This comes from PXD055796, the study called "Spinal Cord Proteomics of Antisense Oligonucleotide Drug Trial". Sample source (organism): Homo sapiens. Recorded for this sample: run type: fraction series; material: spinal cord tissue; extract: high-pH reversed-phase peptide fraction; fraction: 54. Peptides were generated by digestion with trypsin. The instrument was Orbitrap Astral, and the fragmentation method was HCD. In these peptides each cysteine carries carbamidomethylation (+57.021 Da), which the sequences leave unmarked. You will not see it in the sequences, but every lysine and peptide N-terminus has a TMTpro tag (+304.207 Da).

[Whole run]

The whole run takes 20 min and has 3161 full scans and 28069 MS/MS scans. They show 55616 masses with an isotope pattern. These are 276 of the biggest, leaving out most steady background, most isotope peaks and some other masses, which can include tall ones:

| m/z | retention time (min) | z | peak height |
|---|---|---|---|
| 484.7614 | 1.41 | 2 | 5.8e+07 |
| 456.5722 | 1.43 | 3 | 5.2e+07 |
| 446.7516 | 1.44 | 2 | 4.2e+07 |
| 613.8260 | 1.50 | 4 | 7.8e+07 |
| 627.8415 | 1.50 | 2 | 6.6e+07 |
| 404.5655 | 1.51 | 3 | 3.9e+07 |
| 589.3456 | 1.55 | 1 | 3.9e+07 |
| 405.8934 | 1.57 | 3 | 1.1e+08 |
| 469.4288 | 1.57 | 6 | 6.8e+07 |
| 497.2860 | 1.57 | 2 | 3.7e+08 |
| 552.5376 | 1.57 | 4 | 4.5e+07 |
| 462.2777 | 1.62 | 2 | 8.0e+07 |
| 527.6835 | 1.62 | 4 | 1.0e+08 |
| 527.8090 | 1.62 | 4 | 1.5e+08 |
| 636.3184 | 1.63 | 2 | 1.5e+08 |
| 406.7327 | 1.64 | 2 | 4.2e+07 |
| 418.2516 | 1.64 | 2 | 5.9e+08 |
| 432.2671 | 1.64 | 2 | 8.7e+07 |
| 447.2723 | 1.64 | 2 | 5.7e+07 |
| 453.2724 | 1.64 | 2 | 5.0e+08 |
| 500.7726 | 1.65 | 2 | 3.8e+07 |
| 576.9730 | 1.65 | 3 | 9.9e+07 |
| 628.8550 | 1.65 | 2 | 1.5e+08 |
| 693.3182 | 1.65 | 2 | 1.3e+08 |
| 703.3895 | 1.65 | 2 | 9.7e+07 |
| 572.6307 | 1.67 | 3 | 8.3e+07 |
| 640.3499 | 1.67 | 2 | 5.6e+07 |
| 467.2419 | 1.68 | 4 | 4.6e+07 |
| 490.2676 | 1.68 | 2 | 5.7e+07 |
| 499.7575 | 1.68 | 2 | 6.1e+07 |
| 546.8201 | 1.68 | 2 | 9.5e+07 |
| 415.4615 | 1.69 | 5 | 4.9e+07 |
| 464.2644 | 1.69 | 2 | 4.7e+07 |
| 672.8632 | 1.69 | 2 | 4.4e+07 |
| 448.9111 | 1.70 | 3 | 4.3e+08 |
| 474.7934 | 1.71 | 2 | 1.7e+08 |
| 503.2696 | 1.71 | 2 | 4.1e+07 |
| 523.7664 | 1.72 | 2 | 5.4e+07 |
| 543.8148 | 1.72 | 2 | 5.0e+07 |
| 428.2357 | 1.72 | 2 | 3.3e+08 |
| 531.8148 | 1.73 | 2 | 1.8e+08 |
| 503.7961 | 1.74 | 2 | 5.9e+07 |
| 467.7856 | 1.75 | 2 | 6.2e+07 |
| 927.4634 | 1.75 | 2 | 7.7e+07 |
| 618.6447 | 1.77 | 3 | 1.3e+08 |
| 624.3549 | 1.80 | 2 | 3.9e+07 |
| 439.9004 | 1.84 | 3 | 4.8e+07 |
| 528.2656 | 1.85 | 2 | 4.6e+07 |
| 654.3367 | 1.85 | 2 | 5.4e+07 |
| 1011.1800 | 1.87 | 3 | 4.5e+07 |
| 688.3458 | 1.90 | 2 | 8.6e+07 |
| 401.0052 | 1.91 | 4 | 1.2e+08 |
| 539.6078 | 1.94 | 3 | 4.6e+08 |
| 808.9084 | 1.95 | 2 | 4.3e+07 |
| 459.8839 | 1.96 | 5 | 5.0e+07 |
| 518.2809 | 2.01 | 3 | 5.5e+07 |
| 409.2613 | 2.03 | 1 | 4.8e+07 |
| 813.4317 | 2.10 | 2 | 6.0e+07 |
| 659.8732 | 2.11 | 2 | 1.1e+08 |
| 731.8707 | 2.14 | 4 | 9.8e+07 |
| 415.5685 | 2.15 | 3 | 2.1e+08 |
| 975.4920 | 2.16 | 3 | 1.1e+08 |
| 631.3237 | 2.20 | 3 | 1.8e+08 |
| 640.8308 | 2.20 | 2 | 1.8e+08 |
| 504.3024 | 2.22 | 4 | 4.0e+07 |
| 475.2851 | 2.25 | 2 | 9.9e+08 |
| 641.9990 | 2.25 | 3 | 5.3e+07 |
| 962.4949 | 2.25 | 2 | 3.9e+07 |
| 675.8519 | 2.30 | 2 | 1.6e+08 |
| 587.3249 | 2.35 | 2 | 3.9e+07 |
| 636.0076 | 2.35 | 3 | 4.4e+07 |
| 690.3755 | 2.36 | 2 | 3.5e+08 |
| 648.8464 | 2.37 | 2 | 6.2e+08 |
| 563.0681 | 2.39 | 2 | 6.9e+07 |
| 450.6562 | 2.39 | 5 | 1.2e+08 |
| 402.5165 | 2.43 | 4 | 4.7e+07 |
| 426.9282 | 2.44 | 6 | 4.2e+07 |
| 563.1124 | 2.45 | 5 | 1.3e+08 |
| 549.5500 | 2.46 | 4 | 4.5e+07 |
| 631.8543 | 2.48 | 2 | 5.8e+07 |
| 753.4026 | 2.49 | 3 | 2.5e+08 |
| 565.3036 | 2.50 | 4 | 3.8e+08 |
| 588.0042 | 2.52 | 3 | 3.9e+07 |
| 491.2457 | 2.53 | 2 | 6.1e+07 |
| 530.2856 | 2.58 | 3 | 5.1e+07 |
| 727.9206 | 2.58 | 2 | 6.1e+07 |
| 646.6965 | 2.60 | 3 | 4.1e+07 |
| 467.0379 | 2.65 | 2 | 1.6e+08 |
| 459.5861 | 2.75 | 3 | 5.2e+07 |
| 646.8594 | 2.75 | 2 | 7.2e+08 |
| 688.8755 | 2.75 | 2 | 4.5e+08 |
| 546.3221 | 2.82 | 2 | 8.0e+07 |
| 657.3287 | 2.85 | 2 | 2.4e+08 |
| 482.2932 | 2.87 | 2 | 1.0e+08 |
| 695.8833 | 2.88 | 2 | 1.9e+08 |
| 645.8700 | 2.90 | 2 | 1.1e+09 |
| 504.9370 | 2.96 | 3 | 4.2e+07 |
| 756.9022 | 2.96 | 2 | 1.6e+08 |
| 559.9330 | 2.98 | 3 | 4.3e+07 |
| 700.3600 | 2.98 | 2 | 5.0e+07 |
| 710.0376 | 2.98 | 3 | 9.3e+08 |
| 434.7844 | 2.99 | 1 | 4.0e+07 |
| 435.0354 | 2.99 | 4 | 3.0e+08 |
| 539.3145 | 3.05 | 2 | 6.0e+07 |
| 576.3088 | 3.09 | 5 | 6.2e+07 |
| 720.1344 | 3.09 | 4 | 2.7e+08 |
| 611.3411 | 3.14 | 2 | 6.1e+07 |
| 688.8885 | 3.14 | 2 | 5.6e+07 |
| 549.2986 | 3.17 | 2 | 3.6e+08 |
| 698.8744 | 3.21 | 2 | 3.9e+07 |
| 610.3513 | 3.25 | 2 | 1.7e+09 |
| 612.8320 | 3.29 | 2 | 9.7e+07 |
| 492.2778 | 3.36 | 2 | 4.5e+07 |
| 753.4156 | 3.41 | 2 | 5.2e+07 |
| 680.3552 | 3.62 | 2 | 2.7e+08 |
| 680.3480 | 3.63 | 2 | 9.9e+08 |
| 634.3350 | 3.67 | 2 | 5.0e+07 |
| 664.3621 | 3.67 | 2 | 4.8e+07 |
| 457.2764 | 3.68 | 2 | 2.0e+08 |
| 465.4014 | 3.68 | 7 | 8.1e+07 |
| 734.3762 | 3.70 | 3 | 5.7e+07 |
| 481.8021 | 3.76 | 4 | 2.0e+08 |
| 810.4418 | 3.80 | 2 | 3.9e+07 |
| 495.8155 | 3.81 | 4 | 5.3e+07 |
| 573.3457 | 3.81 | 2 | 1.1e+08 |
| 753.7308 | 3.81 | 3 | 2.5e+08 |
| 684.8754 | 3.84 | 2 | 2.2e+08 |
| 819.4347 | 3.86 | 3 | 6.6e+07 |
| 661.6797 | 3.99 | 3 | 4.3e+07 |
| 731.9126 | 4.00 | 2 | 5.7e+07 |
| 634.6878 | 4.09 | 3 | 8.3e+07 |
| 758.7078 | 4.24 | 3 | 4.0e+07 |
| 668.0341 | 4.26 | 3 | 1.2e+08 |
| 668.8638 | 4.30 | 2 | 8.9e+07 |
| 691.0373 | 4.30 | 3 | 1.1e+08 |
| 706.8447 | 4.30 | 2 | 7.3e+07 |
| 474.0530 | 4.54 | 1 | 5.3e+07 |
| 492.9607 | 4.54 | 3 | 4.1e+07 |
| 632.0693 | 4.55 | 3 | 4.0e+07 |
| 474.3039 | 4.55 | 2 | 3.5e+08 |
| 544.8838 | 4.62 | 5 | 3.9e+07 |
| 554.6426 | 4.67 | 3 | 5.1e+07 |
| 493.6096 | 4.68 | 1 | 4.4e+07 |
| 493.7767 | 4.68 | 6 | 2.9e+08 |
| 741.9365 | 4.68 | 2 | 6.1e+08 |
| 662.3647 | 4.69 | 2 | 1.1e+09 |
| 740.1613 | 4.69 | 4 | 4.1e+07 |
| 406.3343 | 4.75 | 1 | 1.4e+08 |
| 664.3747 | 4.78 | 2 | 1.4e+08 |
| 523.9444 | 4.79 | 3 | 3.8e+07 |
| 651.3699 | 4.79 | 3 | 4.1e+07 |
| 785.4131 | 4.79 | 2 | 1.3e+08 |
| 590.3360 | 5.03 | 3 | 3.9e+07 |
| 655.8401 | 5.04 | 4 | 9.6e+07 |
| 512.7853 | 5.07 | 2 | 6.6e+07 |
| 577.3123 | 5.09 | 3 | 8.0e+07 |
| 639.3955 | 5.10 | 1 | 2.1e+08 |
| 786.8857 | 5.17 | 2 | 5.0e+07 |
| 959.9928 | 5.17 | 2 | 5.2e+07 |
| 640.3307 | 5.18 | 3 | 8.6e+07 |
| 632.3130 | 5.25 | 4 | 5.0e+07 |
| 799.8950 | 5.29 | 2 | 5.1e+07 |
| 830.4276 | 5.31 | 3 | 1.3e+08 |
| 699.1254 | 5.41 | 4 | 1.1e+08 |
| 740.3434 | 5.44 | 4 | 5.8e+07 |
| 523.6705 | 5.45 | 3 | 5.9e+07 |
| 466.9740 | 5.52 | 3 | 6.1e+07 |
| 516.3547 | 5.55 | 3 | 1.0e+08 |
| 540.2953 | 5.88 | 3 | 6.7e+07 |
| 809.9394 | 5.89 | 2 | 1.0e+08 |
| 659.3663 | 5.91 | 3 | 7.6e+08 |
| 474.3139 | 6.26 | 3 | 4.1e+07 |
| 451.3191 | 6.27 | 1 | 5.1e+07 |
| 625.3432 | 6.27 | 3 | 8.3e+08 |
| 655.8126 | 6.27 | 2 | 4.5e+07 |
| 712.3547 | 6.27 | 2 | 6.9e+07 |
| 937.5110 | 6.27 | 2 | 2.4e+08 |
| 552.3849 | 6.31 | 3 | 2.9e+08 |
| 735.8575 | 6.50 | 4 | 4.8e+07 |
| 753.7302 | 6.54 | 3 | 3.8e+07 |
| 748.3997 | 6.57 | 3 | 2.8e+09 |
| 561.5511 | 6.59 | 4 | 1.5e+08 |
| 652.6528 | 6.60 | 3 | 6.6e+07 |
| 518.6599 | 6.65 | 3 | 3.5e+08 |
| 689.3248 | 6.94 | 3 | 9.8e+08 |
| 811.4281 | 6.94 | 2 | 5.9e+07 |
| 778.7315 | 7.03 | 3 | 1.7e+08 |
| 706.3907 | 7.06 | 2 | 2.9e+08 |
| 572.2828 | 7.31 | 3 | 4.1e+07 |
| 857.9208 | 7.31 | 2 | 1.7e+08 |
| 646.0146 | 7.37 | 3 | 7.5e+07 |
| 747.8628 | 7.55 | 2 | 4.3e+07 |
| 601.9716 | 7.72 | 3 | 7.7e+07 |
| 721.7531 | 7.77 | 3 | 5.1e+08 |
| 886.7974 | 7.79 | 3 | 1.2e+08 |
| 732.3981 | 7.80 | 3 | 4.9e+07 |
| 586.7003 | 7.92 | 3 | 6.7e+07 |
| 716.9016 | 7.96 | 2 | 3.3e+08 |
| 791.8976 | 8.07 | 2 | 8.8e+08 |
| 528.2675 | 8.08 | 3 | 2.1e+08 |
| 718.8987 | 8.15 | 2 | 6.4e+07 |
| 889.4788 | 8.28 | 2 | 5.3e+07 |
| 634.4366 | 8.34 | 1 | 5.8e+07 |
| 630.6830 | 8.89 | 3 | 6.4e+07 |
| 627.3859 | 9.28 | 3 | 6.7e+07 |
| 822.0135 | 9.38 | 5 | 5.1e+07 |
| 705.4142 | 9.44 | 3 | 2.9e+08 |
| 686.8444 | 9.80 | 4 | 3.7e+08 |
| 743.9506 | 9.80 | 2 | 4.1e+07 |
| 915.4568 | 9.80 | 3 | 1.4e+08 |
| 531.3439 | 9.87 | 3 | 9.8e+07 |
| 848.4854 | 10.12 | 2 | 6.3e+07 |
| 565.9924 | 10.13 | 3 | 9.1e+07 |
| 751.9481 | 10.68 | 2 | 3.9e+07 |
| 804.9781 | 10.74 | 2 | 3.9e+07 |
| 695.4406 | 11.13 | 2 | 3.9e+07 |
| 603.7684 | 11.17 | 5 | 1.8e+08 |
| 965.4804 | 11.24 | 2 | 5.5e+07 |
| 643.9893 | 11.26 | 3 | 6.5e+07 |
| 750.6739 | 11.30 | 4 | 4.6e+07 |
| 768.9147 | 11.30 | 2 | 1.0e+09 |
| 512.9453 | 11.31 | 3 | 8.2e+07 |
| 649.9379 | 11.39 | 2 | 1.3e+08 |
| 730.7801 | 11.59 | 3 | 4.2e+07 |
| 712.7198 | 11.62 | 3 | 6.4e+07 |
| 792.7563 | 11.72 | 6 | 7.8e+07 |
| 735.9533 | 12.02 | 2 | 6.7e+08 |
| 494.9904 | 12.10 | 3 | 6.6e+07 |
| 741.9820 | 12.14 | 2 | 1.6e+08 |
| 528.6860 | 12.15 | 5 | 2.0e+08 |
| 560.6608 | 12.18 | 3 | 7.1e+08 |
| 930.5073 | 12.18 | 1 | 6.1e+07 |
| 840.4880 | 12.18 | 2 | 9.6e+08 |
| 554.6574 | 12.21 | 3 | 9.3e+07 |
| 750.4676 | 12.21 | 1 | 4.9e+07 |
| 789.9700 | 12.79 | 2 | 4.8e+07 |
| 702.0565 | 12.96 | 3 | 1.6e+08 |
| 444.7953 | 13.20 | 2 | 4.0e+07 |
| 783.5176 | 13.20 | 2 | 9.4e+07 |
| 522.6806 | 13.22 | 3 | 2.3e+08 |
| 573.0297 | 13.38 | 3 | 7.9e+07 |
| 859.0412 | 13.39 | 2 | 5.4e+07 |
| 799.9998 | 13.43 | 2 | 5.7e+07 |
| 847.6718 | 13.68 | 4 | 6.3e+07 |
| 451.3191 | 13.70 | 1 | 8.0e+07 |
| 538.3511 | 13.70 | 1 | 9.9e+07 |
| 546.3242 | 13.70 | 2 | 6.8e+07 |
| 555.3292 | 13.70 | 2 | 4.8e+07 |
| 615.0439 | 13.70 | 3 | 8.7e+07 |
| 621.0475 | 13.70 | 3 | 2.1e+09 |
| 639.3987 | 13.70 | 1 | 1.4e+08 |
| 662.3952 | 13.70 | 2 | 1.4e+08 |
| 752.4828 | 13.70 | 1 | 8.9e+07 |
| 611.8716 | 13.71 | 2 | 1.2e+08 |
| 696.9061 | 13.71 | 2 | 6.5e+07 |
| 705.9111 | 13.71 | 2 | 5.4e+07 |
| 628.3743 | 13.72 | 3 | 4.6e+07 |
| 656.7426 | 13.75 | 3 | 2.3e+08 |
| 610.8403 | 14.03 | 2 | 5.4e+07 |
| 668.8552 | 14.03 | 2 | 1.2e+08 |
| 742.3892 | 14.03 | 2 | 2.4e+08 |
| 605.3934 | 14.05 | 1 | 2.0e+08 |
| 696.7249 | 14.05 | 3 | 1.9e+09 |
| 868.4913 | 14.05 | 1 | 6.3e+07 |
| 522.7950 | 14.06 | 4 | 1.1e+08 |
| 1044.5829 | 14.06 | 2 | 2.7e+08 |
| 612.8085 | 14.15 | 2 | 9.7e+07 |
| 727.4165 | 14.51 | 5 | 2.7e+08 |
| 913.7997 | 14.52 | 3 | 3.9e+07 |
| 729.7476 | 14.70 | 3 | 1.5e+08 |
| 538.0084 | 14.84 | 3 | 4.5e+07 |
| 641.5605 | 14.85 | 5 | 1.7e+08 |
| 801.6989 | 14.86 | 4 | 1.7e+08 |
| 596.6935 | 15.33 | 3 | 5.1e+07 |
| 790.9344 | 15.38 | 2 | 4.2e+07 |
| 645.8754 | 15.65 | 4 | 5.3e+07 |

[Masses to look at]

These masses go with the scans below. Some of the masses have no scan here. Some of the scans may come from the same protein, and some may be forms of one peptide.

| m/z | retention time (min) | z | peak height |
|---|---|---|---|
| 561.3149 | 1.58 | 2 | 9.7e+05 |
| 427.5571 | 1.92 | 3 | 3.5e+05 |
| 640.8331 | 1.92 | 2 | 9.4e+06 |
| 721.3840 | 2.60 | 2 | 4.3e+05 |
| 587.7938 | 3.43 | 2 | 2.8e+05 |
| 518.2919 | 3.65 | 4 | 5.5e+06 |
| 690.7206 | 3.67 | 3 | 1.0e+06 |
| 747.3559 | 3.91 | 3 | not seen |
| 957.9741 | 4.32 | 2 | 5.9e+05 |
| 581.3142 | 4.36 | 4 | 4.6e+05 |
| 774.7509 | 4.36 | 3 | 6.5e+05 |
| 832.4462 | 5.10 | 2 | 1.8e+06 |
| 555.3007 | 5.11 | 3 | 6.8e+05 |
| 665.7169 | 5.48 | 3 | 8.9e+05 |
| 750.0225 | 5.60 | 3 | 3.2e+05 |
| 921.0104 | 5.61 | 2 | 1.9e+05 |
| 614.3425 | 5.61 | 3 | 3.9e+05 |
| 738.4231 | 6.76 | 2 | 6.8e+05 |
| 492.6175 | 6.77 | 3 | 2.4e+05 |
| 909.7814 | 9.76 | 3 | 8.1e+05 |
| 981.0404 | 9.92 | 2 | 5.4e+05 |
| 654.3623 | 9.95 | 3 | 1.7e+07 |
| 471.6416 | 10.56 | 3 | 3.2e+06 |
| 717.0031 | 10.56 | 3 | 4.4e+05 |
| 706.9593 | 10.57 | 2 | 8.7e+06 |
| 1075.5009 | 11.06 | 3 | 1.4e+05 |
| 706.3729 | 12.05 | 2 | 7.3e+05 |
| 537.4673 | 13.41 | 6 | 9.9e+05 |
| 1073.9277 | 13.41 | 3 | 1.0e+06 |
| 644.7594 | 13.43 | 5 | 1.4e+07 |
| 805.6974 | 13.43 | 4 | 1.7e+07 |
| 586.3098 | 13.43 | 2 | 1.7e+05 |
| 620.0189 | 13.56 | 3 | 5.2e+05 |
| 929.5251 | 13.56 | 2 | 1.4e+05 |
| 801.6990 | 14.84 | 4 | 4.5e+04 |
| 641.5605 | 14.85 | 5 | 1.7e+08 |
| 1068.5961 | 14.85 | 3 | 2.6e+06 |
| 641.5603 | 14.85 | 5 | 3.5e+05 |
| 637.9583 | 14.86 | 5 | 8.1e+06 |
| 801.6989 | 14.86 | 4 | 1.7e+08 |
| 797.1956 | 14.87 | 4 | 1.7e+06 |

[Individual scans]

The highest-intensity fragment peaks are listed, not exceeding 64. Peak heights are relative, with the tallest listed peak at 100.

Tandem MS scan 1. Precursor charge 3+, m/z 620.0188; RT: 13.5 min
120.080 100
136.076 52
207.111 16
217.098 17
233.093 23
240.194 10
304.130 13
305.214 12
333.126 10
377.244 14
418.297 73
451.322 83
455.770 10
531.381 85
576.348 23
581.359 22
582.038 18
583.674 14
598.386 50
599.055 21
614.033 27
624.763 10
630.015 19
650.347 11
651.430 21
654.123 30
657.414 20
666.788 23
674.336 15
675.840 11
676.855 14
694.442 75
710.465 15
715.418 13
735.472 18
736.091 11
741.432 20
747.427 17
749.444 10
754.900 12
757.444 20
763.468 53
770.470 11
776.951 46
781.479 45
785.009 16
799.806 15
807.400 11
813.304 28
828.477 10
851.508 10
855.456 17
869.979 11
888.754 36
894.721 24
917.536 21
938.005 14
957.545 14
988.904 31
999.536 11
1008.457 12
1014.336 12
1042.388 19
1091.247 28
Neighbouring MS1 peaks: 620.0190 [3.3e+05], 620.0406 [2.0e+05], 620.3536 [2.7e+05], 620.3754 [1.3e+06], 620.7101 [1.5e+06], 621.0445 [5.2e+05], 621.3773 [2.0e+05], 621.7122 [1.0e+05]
Best hit: ILYSFCTAFK
Match confidence: secure, 99%
Protein: Rab GTPase-activating protein 1-like (RABGAP1L, Q5R372)
Peak annotations: y1 at 451.322, y2 at 598.386, y4 at 770.470, b1 at 418.297, b2 at 531.381, b3 at 694.442, b4 at 781.479, y2-17 at 581.359, b4-18 at 763.468, immonium F at 120.080, immonium Y at 136.076, intact tag at 305.214

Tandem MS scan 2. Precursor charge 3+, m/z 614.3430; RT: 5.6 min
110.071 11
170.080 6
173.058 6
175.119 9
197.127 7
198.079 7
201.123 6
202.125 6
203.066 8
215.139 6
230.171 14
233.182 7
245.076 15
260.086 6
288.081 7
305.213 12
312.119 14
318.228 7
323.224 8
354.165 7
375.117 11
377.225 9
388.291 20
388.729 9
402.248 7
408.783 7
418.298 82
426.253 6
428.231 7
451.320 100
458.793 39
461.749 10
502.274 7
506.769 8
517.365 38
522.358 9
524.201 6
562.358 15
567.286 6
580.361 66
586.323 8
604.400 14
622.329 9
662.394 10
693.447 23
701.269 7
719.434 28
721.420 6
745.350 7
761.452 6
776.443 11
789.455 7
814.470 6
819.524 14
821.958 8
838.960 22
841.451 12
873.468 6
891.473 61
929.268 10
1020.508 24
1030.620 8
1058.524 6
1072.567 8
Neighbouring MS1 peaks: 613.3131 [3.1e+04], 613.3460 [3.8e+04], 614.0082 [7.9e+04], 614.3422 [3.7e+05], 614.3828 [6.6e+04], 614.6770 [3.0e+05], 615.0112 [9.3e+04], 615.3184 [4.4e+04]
Best hit: IVSN[+0.9840]GDEQLEK
Match confidence: secure, 99%
Protein: Rab GTPase-activating protein 1-like (RABGAP1L, Q5R372)
Peak annotations: y1 at 451.320, y2 at 580.361, y3 at 693.447, b1 at 418.298, b2 at 517.365, b3 at 604.400, b5 at 776.443, b6 at 891.473, b7 at 1020.508, y2-18 at 562.358, y4-18(2+) at 402.248, b6-18 at 873.468, internal SN[+0.9840] at 203.066, internal DE at 245.076, internal SN[+0.9840]G at 260.086, internal N[+0.9840]GD at 288.081, internal SN[+0.9840]GD at 375.117, intact tag at 305.213

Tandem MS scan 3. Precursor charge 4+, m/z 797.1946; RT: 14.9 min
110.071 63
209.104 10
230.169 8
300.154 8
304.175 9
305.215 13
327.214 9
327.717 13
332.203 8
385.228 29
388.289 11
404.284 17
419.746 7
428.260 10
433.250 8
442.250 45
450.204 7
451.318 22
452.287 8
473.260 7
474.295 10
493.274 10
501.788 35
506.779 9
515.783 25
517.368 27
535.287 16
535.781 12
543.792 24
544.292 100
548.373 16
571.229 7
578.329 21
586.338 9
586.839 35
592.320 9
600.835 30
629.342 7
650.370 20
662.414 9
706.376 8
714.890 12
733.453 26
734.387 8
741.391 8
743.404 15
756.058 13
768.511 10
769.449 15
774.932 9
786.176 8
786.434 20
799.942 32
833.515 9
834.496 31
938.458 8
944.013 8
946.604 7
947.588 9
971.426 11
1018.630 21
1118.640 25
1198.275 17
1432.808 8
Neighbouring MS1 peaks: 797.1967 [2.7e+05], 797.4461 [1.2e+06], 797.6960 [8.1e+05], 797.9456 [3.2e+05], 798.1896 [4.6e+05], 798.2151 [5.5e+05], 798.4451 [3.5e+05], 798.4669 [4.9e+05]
Best hit: VIHDNFGIVEGLMTTVHAITAT[-18.0106]QK
Match confidence: probable, 85%
Protein: Glyceraldehyde-3-phosphate dehydrogenase (GAPDH, P04406)
Peak annotations: y1 at 451.318, y3 at 662.414, y4 at 733.453, y5 at 834.496, y6 at 947.588, y6(2+) at 474.295, y7 at 1018.630, y15(2+) at 944.013, b1 at 404.284, b2 at 517.368, b3(2+) at 327.717, b4 at 769.449, b4(2+) at 385.228, b5(2+) at 442.250, b6(2+) at 515.783, b7(2+) at 544.292, b8(2+) at 600.835, b9(2+) at 650.370, b10(2+) at 714.890, b11(2+) at 743.404, b12(2+) at 799.942, b5-18(2+) at 433.250, b6-18(2+) at 506.779, b7-18(2+) at 535.287, b7-17(2+) at 535.781, b8-17(2+) at 592.320, b10-17(2+) at 706.376, b11-18(2+) at 734.387, internal HA at 209.104, internal EGL at 300.154, immonium H at 110.071, intact tag at 305.215

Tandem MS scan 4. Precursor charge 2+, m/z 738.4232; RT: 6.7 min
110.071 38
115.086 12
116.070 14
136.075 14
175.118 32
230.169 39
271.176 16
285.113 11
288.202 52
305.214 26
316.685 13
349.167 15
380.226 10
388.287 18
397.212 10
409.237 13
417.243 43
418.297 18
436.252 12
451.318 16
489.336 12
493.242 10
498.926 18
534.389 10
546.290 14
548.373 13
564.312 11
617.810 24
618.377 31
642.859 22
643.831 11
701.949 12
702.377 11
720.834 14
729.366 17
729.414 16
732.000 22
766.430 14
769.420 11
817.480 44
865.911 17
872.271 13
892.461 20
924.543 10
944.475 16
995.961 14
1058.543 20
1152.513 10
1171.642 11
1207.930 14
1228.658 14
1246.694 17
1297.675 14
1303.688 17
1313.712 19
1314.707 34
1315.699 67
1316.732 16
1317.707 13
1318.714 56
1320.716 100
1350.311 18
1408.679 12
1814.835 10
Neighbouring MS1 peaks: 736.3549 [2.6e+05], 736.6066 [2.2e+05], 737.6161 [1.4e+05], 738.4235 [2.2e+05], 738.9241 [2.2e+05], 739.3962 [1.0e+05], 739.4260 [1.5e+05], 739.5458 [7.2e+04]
Best hit: LAEAQIEELR
Match confidence: secure, 99%
Protein: Diablo IAP-binding mitochondrial protein (DIABLO, Q9NR28)
Peak annotations: y1 at 175.118, y2 at 288.202, y3 at 417.243, y4 at 546.290, y9 at 1058.543, b1 at 418.297, b2 at 489.336, b3 at 618.377, b5 at 817.480, y2-17 at 271.176, y6-18 at 769.420, parent-18(2+) at 729.414, intact tag at 305.214

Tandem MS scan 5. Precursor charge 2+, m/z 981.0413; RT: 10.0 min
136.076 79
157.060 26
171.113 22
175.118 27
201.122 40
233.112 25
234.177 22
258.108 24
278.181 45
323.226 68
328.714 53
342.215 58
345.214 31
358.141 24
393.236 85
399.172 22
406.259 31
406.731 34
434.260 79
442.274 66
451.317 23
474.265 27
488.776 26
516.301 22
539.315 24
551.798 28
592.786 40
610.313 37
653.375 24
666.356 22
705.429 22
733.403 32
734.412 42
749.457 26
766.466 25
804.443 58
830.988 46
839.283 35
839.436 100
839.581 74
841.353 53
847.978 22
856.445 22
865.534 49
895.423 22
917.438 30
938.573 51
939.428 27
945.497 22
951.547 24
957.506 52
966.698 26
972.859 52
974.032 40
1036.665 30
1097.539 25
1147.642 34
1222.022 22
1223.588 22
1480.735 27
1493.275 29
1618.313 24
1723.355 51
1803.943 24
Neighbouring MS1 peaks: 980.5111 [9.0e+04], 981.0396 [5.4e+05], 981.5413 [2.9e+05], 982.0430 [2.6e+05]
Best hit: EVAEAYEVLSDK
Match confidence: secure, 99%
Protein: DnaJ homolog subfamily B member 2 (DNAJB2, P25686)
Peak annotations: y1 at 451.317, y3 at 653.375, y4 at 766.466, y5 at 865.534, b1 at 434.260, b4 at 733.403, b5 at 804.443, y6-18(2+) at 488.776, a1 at 406.259, immonium Y at 136.076

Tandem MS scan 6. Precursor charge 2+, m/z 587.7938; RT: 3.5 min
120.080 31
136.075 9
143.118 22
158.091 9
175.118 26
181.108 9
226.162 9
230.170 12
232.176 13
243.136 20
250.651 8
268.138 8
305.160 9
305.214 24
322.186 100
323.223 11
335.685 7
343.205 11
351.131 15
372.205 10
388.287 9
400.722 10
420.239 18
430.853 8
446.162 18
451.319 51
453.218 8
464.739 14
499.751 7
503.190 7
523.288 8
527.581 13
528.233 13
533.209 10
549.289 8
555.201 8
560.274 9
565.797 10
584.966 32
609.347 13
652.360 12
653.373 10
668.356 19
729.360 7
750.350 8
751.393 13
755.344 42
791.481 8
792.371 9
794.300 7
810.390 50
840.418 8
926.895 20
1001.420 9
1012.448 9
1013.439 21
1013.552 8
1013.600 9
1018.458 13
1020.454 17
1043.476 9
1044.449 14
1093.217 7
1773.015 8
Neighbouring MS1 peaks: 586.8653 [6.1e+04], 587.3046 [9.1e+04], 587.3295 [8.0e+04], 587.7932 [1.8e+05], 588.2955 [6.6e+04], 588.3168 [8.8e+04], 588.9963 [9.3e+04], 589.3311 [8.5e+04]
Best hit: no confident match

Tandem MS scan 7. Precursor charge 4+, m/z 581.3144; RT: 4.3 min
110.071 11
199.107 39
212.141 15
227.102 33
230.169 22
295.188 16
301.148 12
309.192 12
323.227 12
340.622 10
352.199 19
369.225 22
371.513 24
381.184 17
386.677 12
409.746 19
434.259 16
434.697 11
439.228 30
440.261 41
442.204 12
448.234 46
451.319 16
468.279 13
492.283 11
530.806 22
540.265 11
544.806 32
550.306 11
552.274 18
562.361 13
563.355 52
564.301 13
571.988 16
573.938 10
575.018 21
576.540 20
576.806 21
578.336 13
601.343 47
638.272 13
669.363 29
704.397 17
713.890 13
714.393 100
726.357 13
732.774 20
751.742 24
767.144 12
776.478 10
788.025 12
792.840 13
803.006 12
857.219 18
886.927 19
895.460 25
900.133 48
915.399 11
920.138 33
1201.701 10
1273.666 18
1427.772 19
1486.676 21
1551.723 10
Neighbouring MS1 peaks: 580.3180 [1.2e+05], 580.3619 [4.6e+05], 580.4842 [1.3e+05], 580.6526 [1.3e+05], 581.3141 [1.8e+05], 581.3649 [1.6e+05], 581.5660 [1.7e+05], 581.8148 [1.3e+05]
Best hit: RQDLPSSLPEPETQAPPR
Match confidence: probable, 90%
Protein: Protein phosphatase 1F (PPM1F, P49593)
Peak annotations: y3 at 369.225, y4 at 440.261, y6 at 669.363, y8 at 895.460, y8(2+) at 448.234, b2(2+) at 295.188, b3 at 704.397, b7(2+) at 544.806, b8 at 1201.701, b8(2+) at 601.343, b10 at 1427.772, b10(2+) at 714.393, y3-17 at 352.199, y8-18(2+) at 439.228, y10-18(2+) at 552.274, b6-18(2+) at 492.283, parent-18(4+) at 576.806, internal TQA at 301.148

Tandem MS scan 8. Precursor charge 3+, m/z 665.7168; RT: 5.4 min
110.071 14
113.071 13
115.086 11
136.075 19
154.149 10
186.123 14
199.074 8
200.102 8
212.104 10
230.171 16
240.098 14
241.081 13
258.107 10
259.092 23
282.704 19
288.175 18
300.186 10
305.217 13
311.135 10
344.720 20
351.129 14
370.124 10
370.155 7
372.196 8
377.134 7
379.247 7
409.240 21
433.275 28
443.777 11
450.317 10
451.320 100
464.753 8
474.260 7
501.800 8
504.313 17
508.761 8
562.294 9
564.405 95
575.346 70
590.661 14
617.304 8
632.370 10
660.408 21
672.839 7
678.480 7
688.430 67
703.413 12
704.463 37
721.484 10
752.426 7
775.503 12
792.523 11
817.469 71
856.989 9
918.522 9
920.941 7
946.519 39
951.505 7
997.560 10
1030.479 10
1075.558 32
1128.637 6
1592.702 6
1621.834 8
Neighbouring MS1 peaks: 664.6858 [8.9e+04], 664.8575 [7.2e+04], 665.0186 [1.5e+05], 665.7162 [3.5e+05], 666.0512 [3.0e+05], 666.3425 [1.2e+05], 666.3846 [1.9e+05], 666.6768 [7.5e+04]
Best hit: QAALEEEQAR[+0.9840]LK
Match confidence: probable, 90%
Protein: Phosphatidylinositol-binding clathrin assembly protein (PICALM, Q13492)
Peak annotations: y1 at 451.320, y2 at 564.405, y2(2+) at 282.704, y3 at 721.484, y4 at 792.523, b1 at 433.275, b2 at 504.313, b3 at 575.346, b4 at 688.430, b5 at 817.469, b6 at 946.519, b7 at 1075.558, y3-17 at 704.463, y4-17 at 775.503, a6 at 918.522, internal QA at 200.102, internal EQ-18 at 240.098, internal EE-18 at 241.081, internal EQ at 258.107, internal EE at 259.092, intact tag at 305.217

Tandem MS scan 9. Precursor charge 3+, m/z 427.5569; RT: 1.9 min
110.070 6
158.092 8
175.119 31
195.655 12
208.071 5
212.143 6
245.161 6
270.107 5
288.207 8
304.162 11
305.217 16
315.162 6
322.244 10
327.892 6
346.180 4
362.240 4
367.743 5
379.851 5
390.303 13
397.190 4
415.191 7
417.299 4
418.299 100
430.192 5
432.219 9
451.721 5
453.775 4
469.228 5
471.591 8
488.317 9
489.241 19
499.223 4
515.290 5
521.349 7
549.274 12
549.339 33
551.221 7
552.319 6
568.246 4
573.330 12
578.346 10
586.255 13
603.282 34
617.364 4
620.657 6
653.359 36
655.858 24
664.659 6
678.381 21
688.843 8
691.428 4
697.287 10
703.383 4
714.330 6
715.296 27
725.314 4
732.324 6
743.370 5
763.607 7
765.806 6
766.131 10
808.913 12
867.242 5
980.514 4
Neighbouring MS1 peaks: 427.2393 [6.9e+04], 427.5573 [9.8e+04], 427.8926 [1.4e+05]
Best hit: IMENGQER
Match confidence: secure, 99%
Protein: DnaJ homolog subfamily B member 2 (DNAJB2, P25686)
Peak annotations: y1 at 175.119, y2 at 304.162, y3 at 432.219, y4 at 489.241, y5 at 603.282, y6 at 732.324, b1 at 418.299, b2 at 549.339, b3 at 678.381, y1-17 at 158.092, y3-17 at 415.191, y5-17 at 586.255, y6-17 at 715.296, a1 at 390.303, a2 at 521.349

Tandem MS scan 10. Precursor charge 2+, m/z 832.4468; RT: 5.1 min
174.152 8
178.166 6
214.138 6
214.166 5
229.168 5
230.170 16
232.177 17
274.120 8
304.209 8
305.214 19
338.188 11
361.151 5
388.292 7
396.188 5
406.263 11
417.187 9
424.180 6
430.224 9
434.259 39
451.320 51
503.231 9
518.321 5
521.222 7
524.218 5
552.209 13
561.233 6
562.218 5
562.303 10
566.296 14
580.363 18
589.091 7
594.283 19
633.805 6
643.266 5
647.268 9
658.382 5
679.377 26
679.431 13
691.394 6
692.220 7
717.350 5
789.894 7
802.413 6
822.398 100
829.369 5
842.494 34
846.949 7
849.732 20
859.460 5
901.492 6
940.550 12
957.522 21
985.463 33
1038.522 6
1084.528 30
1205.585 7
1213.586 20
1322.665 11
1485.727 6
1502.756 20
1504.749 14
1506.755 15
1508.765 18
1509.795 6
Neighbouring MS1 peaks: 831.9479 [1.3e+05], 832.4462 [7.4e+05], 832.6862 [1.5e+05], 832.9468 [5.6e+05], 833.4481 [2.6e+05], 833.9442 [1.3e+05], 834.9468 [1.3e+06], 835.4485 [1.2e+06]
Best hit: ECIDYVEK
Match confidence: secure, 99%
Protein: RalA-binding protein 1 (RALBP1, Q15311)
Peak annotations: y1 at 451.320, y2 at 580.363, y3 at 679.431, y4 at 842.494, y5 at 957.522, b1 at 434.259, b2 at 594.283, b4 at 822.398, b5 at 985.463, b6 at 1084.528, a1 at 406.263, a2 at 566.296, a3 at 679.377, internal CI at 274.120, internal CIDY at 552.209, intact tag at 305.214

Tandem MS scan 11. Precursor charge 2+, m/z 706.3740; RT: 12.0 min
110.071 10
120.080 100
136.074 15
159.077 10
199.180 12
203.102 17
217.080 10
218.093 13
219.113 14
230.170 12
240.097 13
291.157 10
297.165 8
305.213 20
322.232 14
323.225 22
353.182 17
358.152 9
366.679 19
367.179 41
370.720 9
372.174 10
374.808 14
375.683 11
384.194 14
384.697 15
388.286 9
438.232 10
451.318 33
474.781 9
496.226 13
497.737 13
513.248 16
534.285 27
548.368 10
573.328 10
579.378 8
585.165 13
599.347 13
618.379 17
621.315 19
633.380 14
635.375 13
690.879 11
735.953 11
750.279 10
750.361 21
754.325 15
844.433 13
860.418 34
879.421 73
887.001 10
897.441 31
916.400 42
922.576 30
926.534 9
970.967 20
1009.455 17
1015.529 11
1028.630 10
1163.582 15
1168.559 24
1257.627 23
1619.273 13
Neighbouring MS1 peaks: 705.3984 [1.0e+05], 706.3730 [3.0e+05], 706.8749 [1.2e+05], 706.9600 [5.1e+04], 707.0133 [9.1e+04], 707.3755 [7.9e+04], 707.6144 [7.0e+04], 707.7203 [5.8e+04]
Best hit: no peptide assigned

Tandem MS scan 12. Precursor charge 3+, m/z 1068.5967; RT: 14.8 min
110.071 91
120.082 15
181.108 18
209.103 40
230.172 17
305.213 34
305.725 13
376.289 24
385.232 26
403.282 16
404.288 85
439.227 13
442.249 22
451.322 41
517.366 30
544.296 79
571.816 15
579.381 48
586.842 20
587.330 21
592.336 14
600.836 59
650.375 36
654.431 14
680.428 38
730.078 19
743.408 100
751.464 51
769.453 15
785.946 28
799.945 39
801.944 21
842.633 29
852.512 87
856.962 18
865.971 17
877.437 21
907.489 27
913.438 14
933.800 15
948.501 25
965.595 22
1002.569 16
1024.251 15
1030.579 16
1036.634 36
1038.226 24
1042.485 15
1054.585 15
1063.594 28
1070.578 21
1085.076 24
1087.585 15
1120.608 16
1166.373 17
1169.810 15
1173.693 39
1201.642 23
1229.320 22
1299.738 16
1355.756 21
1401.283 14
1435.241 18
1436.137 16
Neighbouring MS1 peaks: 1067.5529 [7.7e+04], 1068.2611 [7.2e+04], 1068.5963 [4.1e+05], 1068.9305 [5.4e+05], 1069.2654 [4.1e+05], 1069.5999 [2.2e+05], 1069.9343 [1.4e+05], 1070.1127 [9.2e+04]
Compared with scan 3, this peptide measures about 18.02 Da heavier. Recurring here: that scan's b4(2+), b5(2+), b7(2+), b8(2+), b9(2+), b11(2+), b12(2+) and y1. Moved by the same mass: scan 3's y3 to 680.428, y4 to 751.464, y5 to 852.512, y6 to 965.595, y7 to 1036.634.
Best hit: VIHDNFGIVEGLMTTVHAITATQK
Match confidence: secure, 99%
Protein: Glyceraldehyde-3-phosphate dehydrogenase (GAPDH, P04406)
Peak annotations: y1 at 451.322, y2 at 579.381, y3 at 680.428, y4 at 751.464, y5 at 852.512, y6 at 965.595, y7 at 1036.634, y8 at 1173.693, y16(2+) at 1002.569, b1 at 404.288, b2 at 517.366, b3 at 654.431, b4 at 769.453, b4(2+) at 385.232, b5(2+) at 442.249, b6 at 1030.579, b7 at 1087.585, b7(2+) at 544.296, b8(2+) at 600.836, b9 at 1299.738, b9(2+) at 650.375, b11(2+) at 743.408, b12(2+) at 799.945, b8-17(2+) at 592.336, b13-17(2+) at 856.962, b14-17(2+) at 907.489, a1 at 376.289, internal HA-28 at 181.108, internal HA at 209.103, internal TTVH at 439.227, immonium H at 110.071, immonium F at 120.082, intact tag at 305.213

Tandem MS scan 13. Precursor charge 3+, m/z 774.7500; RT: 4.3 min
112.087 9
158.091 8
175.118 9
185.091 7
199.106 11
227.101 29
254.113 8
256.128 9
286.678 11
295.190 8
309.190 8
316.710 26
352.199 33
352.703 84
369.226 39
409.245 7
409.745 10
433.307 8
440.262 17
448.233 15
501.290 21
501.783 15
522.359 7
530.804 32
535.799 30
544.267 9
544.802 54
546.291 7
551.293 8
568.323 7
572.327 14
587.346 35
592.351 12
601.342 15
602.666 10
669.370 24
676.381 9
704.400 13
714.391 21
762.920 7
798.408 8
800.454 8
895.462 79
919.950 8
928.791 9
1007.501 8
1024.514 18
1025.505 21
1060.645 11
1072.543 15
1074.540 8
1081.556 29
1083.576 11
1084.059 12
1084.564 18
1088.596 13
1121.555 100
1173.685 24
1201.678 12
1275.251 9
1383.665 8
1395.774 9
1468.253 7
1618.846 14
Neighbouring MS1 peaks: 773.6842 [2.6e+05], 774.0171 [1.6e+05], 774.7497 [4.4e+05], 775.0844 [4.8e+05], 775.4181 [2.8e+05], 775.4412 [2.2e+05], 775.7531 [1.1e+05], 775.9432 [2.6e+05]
The same neutral mass as scan 7, in a different charge state and at about the same time. Recurring here: that scan's b8, b8(2+), b10(2+), y3, y4, y6, y8 and y8(2+).
Best hit: RQDLPSSLPEPETQAPPR
Match confidence: secure, 99%
Protein: Protein phosphatase 1F (PPM1F, P49593)
Peak annotations: y1 at 175.118, y3 at 369.226, y4 at 440.262, y5 at 568.323, y6 at 669.370, y7 at 798.408, y8 at 895.462, y8(2+) at 448.233, y9 at 1024.514, y10 at 1121.555, y15 at 1618.846, b2(2+) at 295.190, b3 at 704.400, b3(2+) at 352.703, b4(2+) at 409.245, b6(2+) at 501.290, b7 at 1088.596, b7(2+) at 544.802, b8 at 1201.678, b8(2+) at 601.342, b10(2+) at 714.391, b11(2+) at 762.920, y1-17 at 158.091, y3-17 at 352.199, y5-17 at 551.293, b2-17(2+) at 286.678, b4-17 at 800.454, b7-18(2+) at 535.799, a8 at 1173.685, internal PS at 185.091, internal PE-28 at 199.106, internal PE at 227.101, immonium R-17 at 112.087

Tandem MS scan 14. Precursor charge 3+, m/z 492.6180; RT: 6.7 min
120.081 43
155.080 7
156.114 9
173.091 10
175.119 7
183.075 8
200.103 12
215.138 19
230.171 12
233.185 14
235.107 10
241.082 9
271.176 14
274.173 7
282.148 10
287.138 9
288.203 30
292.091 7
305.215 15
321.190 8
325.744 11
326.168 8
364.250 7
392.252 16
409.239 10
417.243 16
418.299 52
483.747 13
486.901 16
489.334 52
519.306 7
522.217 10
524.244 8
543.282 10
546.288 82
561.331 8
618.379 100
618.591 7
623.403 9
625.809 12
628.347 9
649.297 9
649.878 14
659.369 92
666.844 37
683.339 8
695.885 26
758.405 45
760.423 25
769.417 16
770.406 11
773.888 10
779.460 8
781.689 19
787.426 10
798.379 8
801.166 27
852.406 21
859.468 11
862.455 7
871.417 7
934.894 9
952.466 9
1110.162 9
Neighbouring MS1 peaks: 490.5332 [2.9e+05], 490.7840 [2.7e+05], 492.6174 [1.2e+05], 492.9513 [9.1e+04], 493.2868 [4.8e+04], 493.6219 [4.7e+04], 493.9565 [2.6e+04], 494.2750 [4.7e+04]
The same neutral mass as scan 4, at another charge and at about the same time. Shared peaks include that scan's b1, b2, b3, y1, y2, y3 and y4.
Best hit: LAEAQIEELR
Match confidence: secure, 99%
Protein: Diablo IAP-binding mitochondrial protein (DIABLO, Q9NR28)
Peak annotations: y1 at 175.119, y2 at 288.203, y3 at 417.243, y4 at 546.288, y5 at 659.369, y6 at 787.426, b1 at 418.299, b2 at 489.334, b3 at 618.379, y2-17 at 271.176, y6-18 at 769.417, y6-17 at 770.406, internal AQ at 200.103, intact tag at 305.215

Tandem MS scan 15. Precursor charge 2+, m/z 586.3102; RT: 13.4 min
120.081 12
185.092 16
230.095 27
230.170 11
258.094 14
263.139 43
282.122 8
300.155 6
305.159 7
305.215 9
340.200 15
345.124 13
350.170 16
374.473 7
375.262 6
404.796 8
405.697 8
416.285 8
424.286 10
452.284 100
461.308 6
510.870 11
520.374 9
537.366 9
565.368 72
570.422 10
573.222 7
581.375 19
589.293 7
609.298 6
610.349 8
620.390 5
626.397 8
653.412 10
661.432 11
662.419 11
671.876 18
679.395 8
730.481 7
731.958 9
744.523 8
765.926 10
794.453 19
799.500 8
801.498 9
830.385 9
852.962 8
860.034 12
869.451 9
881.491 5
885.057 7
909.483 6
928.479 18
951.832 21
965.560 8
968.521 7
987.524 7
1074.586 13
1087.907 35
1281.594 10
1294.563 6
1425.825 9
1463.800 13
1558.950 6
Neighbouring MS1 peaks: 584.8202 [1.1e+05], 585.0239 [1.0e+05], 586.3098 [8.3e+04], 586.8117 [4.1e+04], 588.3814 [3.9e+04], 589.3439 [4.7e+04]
Best hit: FIPCSPF
Match confidence: probable, 90%
Protein: Dihydropyrimidinase-related protein 3 (DPYSL3, Q14195)
Peak annotations: y2 at 263.139, y3 at 350.170, b1 at 452.284, b2 at 565.368, b3 at 662.419, b5 at 909.483, a1 at 424.286, a2 at 537.366, a5 at 881.491, internal PCS at 345.124, immonium F at 120.081, intact tag at 305.215

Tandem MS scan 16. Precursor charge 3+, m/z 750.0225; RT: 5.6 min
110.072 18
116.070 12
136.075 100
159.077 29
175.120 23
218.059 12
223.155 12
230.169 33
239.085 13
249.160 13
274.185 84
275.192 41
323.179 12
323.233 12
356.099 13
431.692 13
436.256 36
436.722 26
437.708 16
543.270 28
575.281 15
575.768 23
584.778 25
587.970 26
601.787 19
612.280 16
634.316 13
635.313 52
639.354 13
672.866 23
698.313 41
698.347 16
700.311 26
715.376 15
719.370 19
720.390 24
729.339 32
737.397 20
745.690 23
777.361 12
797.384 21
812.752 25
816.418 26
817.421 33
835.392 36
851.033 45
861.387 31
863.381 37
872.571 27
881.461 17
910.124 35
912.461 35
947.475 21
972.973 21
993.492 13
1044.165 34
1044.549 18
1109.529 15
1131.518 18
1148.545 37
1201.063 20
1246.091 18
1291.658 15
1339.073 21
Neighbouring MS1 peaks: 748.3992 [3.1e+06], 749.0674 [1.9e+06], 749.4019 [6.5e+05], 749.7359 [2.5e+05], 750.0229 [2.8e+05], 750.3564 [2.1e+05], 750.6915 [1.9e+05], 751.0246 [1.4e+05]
Best hit: MM[+15.9949]DYLQGSGETPQTDVR
Match confidence: probable, 85%
Protein: Neutral alpha-glucosidase AB (GANAB, Q14697)
Peak annotations: y1 at 175.120, y2 at 274.185, y6 at 715.376, y7 at 816.418, b1 at 436.256, b3 at 698.313, b4 at 861.387, y6-17 at 698.347, b3-64 at 634.316, b4-64 at 797.384, immonium Y at 136.075

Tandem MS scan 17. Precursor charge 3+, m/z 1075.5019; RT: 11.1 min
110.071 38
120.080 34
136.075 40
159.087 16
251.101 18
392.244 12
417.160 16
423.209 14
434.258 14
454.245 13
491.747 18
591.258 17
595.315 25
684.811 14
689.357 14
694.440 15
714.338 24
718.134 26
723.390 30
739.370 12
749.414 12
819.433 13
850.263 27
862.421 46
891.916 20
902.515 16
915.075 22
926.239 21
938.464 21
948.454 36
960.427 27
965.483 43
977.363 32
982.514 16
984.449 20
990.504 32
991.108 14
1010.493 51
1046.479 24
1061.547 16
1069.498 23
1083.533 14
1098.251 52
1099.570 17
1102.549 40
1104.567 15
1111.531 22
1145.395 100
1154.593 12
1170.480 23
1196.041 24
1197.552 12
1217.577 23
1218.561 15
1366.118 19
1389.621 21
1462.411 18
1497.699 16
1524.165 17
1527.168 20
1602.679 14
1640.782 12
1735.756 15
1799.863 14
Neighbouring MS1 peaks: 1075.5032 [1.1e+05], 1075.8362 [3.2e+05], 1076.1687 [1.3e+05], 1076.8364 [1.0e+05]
Best hit: GWEEGFTEEGASYFIDHNQQTTAFR
Match confidence: probable, 90%
Protein: Pleckstrin homology domain-containing family A member 7 (PLEKHA7, Q6IQ23)
Peak annotations: y5 at 595.315, y6 at 723.390, y8 at 965.483, y9 at 1102.549, y10 at 1217.577, y12(2+) at 739.370, y13 at 1640.782, b6 at 1010.493, b7 at 1111.531, b11 at 1497.699, b21(2+) at 1366.118, y8-17 at 948.454, y17-17(2+) at 984.449, parent-18(3+) at 1069.498, internal TEEG at 417.160, immonium H at 110.071, immonium F at 120.080, immonium Y at 136.075

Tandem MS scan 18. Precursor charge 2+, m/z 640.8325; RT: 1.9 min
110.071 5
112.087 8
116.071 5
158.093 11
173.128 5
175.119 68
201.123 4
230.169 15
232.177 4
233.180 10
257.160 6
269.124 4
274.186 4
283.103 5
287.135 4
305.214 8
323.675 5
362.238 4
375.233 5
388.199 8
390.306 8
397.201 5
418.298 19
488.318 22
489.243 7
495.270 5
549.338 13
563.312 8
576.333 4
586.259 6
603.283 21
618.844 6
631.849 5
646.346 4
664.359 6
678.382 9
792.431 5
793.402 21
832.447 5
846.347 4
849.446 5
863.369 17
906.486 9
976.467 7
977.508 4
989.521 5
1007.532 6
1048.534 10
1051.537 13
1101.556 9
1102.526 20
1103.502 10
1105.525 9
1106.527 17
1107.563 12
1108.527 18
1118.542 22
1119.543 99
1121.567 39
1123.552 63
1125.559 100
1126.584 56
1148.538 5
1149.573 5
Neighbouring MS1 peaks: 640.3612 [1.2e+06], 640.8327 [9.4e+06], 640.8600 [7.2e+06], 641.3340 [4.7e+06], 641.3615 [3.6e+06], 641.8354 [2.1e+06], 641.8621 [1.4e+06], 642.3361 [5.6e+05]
Same neutral mass as scan 9, in a different charge state and at about the same time. Recurring here: scan 9's b1, b2, b3, y1, y4 and y5.
Best hit: IMENGQER
Match confidence: secure, 99%
Protein: DnaJ homolog subfamily B member 2 (DNAJB2, P25686)
Peak annotations: y1 at 175.119, y4 at 489.243, y5 at 603.283, y7 at 863.369, b1 at 418.298, b2 at 549.338, b3 at 678.382, b4 at 792.431, b5 at 849.446, b6 at 977.508, y1-17 at 158.093, y2-17 at 287.135, y5-17 at 586.259, y7-17 at 846.347, a1 at 390.306, immonium R-17 at 112.087, intact tag at 305.214
Further peaks fit a co-eluting peptide: GSNTELTVR (2+, m/z 640.86): y2 at 274.186, y3 at 375.233, y4 at 488.318, b3 at 563.312, b4 at 664.359, b5 at 793.402, y7 at 832.447, b6 at 906.486, b7 at 1007.532

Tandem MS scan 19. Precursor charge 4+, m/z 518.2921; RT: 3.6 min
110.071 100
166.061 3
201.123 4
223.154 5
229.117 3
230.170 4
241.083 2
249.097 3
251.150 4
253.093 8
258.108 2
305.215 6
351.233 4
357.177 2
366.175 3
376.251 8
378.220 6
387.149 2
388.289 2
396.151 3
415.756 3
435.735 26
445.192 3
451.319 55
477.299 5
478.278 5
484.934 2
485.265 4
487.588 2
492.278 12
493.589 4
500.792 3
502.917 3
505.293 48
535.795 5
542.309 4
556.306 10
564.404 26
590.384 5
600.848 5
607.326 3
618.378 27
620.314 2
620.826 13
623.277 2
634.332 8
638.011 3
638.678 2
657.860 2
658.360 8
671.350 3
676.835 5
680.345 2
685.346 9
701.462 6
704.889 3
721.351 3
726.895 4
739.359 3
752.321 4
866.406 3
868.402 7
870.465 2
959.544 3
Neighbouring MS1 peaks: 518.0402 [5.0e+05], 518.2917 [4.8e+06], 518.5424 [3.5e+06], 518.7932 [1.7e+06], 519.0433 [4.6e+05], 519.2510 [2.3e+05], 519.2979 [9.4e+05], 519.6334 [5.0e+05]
Best hit: AEIHDLQEEHIK
Match confidence: secure, 99%
Protein: Kinesin-like protein KIF3B (KIF3B, O15066)
Peak annotations: y1 at 451.319, y2 at 564.404, y3 at 701.462, y3(2+) at 351.233, y4(2+) at 415.756, y5 at 959.544, y7(2+) at 600.848, y8(2+) at 658.360, y9(2+) at 726.895, y9(3+) at 484.934, b1 at 376.251, b2 at 505.293, b3 at 618.378, b4(2+) at 378.220, b5 at 870.465, b5(2+) at 435.735, b6(2+) at 492.278, b7(2+) at 556.306, b8(2+) at 620.826, b9(2+) at 685.346, b10(3+) at 502.917, y6-17(2+) at 535.795, b9-17(2+) at 676.835, a2 at 477.299, a3 at 590.384, internal DL-28 at 201.123, internal IH-28 at 223.154, internal DL at 229.117, internal IH at 251.150, internal HD at 253.093, internal QE at 258.108, internal DLQ at 357.177, internal IHD at 366.175, internal QEE at 387.149, internal EEH at 396.151, immonium H at 110.071, intact tag at 305.215

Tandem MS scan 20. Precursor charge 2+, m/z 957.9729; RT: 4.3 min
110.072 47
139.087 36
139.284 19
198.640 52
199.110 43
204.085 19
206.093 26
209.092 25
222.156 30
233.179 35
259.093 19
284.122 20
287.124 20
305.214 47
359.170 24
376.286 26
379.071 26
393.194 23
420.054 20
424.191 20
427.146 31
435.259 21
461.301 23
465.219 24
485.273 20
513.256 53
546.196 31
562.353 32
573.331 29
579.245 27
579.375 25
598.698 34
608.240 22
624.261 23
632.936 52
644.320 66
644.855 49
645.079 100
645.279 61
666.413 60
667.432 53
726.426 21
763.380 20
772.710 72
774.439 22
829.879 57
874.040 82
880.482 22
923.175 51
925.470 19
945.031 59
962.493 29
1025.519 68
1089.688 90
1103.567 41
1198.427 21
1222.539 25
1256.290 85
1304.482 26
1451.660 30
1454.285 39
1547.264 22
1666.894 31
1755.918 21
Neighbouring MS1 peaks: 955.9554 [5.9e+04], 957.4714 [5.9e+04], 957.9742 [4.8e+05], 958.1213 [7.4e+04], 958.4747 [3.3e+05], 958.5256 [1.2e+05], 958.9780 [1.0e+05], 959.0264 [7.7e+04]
Best hit: EEYSCEFGSAK
Match confidence: uncertain, 55%
Protein: Isoform B of Solute carrier family 25 member 3 (SLC25A3, Q00325-2), if the peptide is right
Peak annotations: y4 at 666.413, intact tag at 305.214

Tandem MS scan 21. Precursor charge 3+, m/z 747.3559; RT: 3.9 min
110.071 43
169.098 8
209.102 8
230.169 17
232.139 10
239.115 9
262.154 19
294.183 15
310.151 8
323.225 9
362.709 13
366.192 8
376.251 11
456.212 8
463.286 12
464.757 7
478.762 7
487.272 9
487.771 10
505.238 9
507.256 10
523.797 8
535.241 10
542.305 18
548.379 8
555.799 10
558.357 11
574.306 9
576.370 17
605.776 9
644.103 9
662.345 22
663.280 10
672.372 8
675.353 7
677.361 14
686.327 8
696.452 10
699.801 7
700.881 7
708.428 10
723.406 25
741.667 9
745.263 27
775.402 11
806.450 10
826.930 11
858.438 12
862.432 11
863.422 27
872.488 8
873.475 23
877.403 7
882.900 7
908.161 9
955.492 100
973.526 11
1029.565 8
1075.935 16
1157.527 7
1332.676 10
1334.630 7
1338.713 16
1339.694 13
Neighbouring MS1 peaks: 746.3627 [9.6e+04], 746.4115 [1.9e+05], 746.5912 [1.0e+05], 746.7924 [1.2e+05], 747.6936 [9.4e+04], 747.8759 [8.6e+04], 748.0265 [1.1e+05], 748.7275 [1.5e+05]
Best hit: ASIM[+15.9949]ASDCEPALNQAEGR
Match confidence: probable, 90%
Protein: Neurochondrin (NCDN, Q9UBB6)
Peak annotations: y2 at 232.139, y8 at 858.438, y9 at 955.492, b1 at 376.251, b2 at 463.286, b3 at 576.370, b4 at 723.406, b3-18 at 558.357, a3 at 548.379

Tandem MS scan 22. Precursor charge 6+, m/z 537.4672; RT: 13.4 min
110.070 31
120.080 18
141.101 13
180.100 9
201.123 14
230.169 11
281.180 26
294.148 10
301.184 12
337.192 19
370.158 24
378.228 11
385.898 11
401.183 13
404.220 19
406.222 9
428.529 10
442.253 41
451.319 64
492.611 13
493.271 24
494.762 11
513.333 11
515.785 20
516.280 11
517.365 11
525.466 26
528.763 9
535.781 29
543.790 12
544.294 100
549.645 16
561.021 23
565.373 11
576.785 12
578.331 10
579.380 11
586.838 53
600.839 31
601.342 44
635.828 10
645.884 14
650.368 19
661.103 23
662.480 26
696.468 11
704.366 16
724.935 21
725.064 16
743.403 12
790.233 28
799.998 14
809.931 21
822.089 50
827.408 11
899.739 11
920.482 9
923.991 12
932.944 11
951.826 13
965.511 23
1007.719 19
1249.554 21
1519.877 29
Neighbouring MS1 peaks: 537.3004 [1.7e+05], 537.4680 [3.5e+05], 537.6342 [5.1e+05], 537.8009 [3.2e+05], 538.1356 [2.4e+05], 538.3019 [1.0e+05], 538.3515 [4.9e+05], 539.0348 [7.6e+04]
Relative to scan 12, the neutral mass is about 15.99 Da heavier. Recurring here: scan 12's b2, b5(2+), b7(2+), b8(2+), b9(2+), b11(2+), y1 and y2.
Best hit: VIHDNFGIVEGLM[+15.9949]TTVHAITATQK
Match confidence: probable, 90%
Protein: Glyceraldehyde-3-phosphate dehydrogenase (GAPDH, P04406)
Peak annotations: y1 at 451.319, y2 at 579.380, b2 at 517.365, b5(2+) at 442.253, b6(2+) at 515.785, b7(2+) at 544.294, b8(2+) at 600.839, b9(2+) at 650.368, b11(2+) at 743.403, b14(2+) at 923.991, b7-17(2+) at 535.781, b15-18(2+) at 965.511, immonium H at 110.070, immonium F at 120.080, b8(2+)+i at 601.342

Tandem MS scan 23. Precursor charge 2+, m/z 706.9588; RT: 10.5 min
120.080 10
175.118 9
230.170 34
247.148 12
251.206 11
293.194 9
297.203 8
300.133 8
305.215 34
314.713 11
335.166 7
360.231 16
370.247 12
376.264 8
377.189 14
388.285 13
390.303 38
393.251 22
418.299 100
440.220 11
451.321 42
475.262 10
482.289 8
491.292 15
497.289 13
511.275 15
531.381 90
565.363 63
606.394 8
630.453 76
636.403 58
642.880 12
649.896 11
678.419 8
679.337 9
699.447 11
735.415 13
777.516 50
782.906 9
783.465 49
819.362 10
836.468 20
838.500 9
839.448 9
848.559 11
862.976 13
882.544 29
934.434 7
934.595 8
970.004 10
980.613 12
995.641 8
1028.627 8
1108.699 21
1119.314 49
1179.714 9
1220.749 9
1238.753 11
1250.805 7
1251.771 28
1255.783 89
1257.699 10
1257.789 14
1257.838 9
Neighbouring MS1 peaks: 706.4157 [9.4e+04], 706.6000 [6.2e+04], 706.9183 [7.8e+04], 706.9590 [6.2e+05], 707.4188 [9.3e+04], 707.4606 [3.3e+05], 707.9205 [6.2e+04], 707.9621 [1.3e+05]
Best hit: LLVFANK
Match confidence: probable, 90%
Other contenders: LIVFANK [outside chance, 10%]
I/L variants: identical fragment masses.
Protein: ADP-ribosylation factor 1 (ARF1, P84077) (or a close relative)
Peak annotations (best match): y1 at 451.321, y2 at 565.363, y3 at 636.403, y4 at 783.465, y5 at 882.544, b1 at 418.299, b2 at 531.381, b3 at 630.453, b4 at 777.516, b5 at 848.559, a1 at 390.303, internal LVF at 360.231, immonium F at 120.080, intact tag at 305.215

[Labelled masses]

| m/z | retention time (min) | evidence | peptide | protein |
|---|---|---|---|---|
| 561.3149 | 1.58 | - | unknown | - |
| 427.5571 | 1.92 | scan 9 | IMENGQER | DNAJB2 |
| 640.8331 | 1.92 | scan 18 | IMENGQER | DNAJB2 |
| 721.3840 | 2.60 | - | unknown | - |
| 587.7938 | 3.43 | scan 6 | unknown | - |
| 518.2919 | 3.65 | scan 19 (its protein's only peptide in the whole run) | AEIHDLQEEHIK | KIF3B (rests on one peptide) |
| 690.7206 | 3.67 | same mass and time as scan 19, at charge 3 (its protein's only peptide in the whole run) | AEIHDLQEEHIK | KIF3B (rests on one peptide) |
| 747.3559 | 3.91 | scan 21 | ASIM[+15.9949]ASDCEPALNQAEGR | NCDN |
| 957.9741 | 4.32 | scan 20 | EEYSCEFGSAK (uncertain) | SLC25A3, if the peptide is right |
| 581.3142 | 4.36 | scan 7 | RQDLPSSLPEPETQAPPR | PPM1F |
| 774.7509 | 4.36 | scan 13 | RQDLPSSLPEPETQAPPR | PPM1F |
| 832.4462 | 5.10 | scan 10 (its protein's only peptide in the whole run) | ECIDYVEK | RALBP1 (rests on one peptide) |
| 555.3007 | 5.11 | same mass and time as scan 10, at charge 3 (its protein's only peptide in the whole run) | ECIDYVEK | RALBP1 (rests on one peptide) |
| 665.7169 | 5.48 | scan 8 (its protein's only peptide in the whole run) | QAALEEEQAR[+0.9840]LK | PICALM (rests on one peptide) |
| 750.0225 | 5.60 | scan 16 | MM[+15.9949]DYLQGSGETPQTDVR | GANAB |
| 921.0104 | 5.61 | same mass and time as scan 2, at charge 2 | IVSN[+0.9840]GDEQLEK | RABGAP1L |
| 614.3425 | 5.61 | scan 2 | IVSN[+0.9840]GDEQLEK | RABGAP1L |
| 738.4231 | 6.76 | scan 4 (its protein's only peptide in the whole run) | LAEAQIEELR | DIABLO (rests on one peptide) |
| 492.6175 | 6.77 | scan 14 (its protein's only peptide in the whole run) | LAEAQIEELR | DIABLO (rests on one peptide) |
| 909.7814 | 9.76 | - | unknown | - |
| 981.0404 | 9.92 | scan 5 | EVAEAYEVLSDK | DNAJB2 |
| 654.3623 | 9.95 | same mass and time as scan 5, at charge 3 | EVAEAYEVLSDK | DNAJB2 |
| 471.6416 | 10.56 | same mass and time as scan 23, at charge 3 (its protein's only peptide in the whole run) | LLVFANK | ARF1 (or a close relative) (rests on one peptide) |
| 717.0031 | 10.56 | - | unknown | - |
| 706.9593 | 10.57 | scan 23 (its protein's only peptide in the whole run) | LLVFANK | ARF1 (or a close relative) (rests on one peptide) |
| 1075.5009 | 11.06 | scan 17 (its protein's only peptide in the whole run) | GWEEGFTEEGASYFIDHNQQTTAFR | PLEKHA7 (rests on one peptide) |
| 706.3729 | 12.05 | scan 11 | unknown | - |
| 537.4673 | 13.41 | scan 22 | VIHDNFGIVEGLM[+15.9949]TTVHAITATQK | GAPDH |
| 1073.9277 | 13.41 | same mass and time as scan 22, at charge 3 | VIHDNFGIVEGLM[+15.9949]TTVHAITATQK | GAPDH |
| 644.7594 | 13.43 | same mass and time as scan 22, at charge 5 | VIHDNFGIVEGLM[+15.9949]TTVHAITATQK | GAPDH |
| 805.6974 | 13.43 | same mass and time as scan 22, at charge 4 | VIHDNFGIVEGLM[+15.9949]TTVHAITATQK | GAPDH |
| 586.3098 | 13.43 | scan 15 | FIPCSPF | DPYSL3 |
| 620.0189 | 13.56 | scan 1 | ILYSFCTAFK | RABGAP1L |
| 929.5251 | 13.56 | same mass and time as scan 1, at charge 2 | ILYSFCTAFK | RABGAP1L |
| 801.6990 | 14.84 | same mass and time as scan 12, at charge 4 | VIHDNFGIVEGLMTTVHAITATQK | GAPDH |
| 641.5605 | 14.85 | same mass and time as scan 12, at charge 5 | VIHDNFGIVEGLMTTVHAITATQK | GAPDH |
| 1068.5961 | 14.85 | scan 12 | VIHDNFGIVEGLMTTVHAITATQK | GAPDH |
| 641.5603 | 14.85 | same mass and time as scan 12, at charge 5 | VIHDNFGIVEGLMTTVHAITATQK | GAPDH |
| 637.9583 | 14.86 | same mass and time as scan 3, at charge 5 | VIHDNFGIVEGLMTTVHAITAT[-18.0106]QK | GAPDH |
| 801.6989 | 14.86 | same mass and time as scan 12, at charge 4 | VIHDNFGIVEGLMTTVHAITATQK | GAPDH |
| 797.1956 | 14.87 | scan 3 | VIHDNFGIVEGLMTTVHAITAT[-18.0106]QK | GAPDH |

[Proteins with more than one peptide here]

- Scans 1 and 2: 2 peptides of Rab GTPase-activating protein 1-like (RABGAP1L, Q5R372). These scans cover residues 47-57 and 243-252 of its 815 residues.
- Scans 5, 9 and 18: 2 peptides of DnaJ homolog subfamily B member 2 (DNAJB2, P25686). These scans cover residues 48-59 and 184-191 of its 324 residues.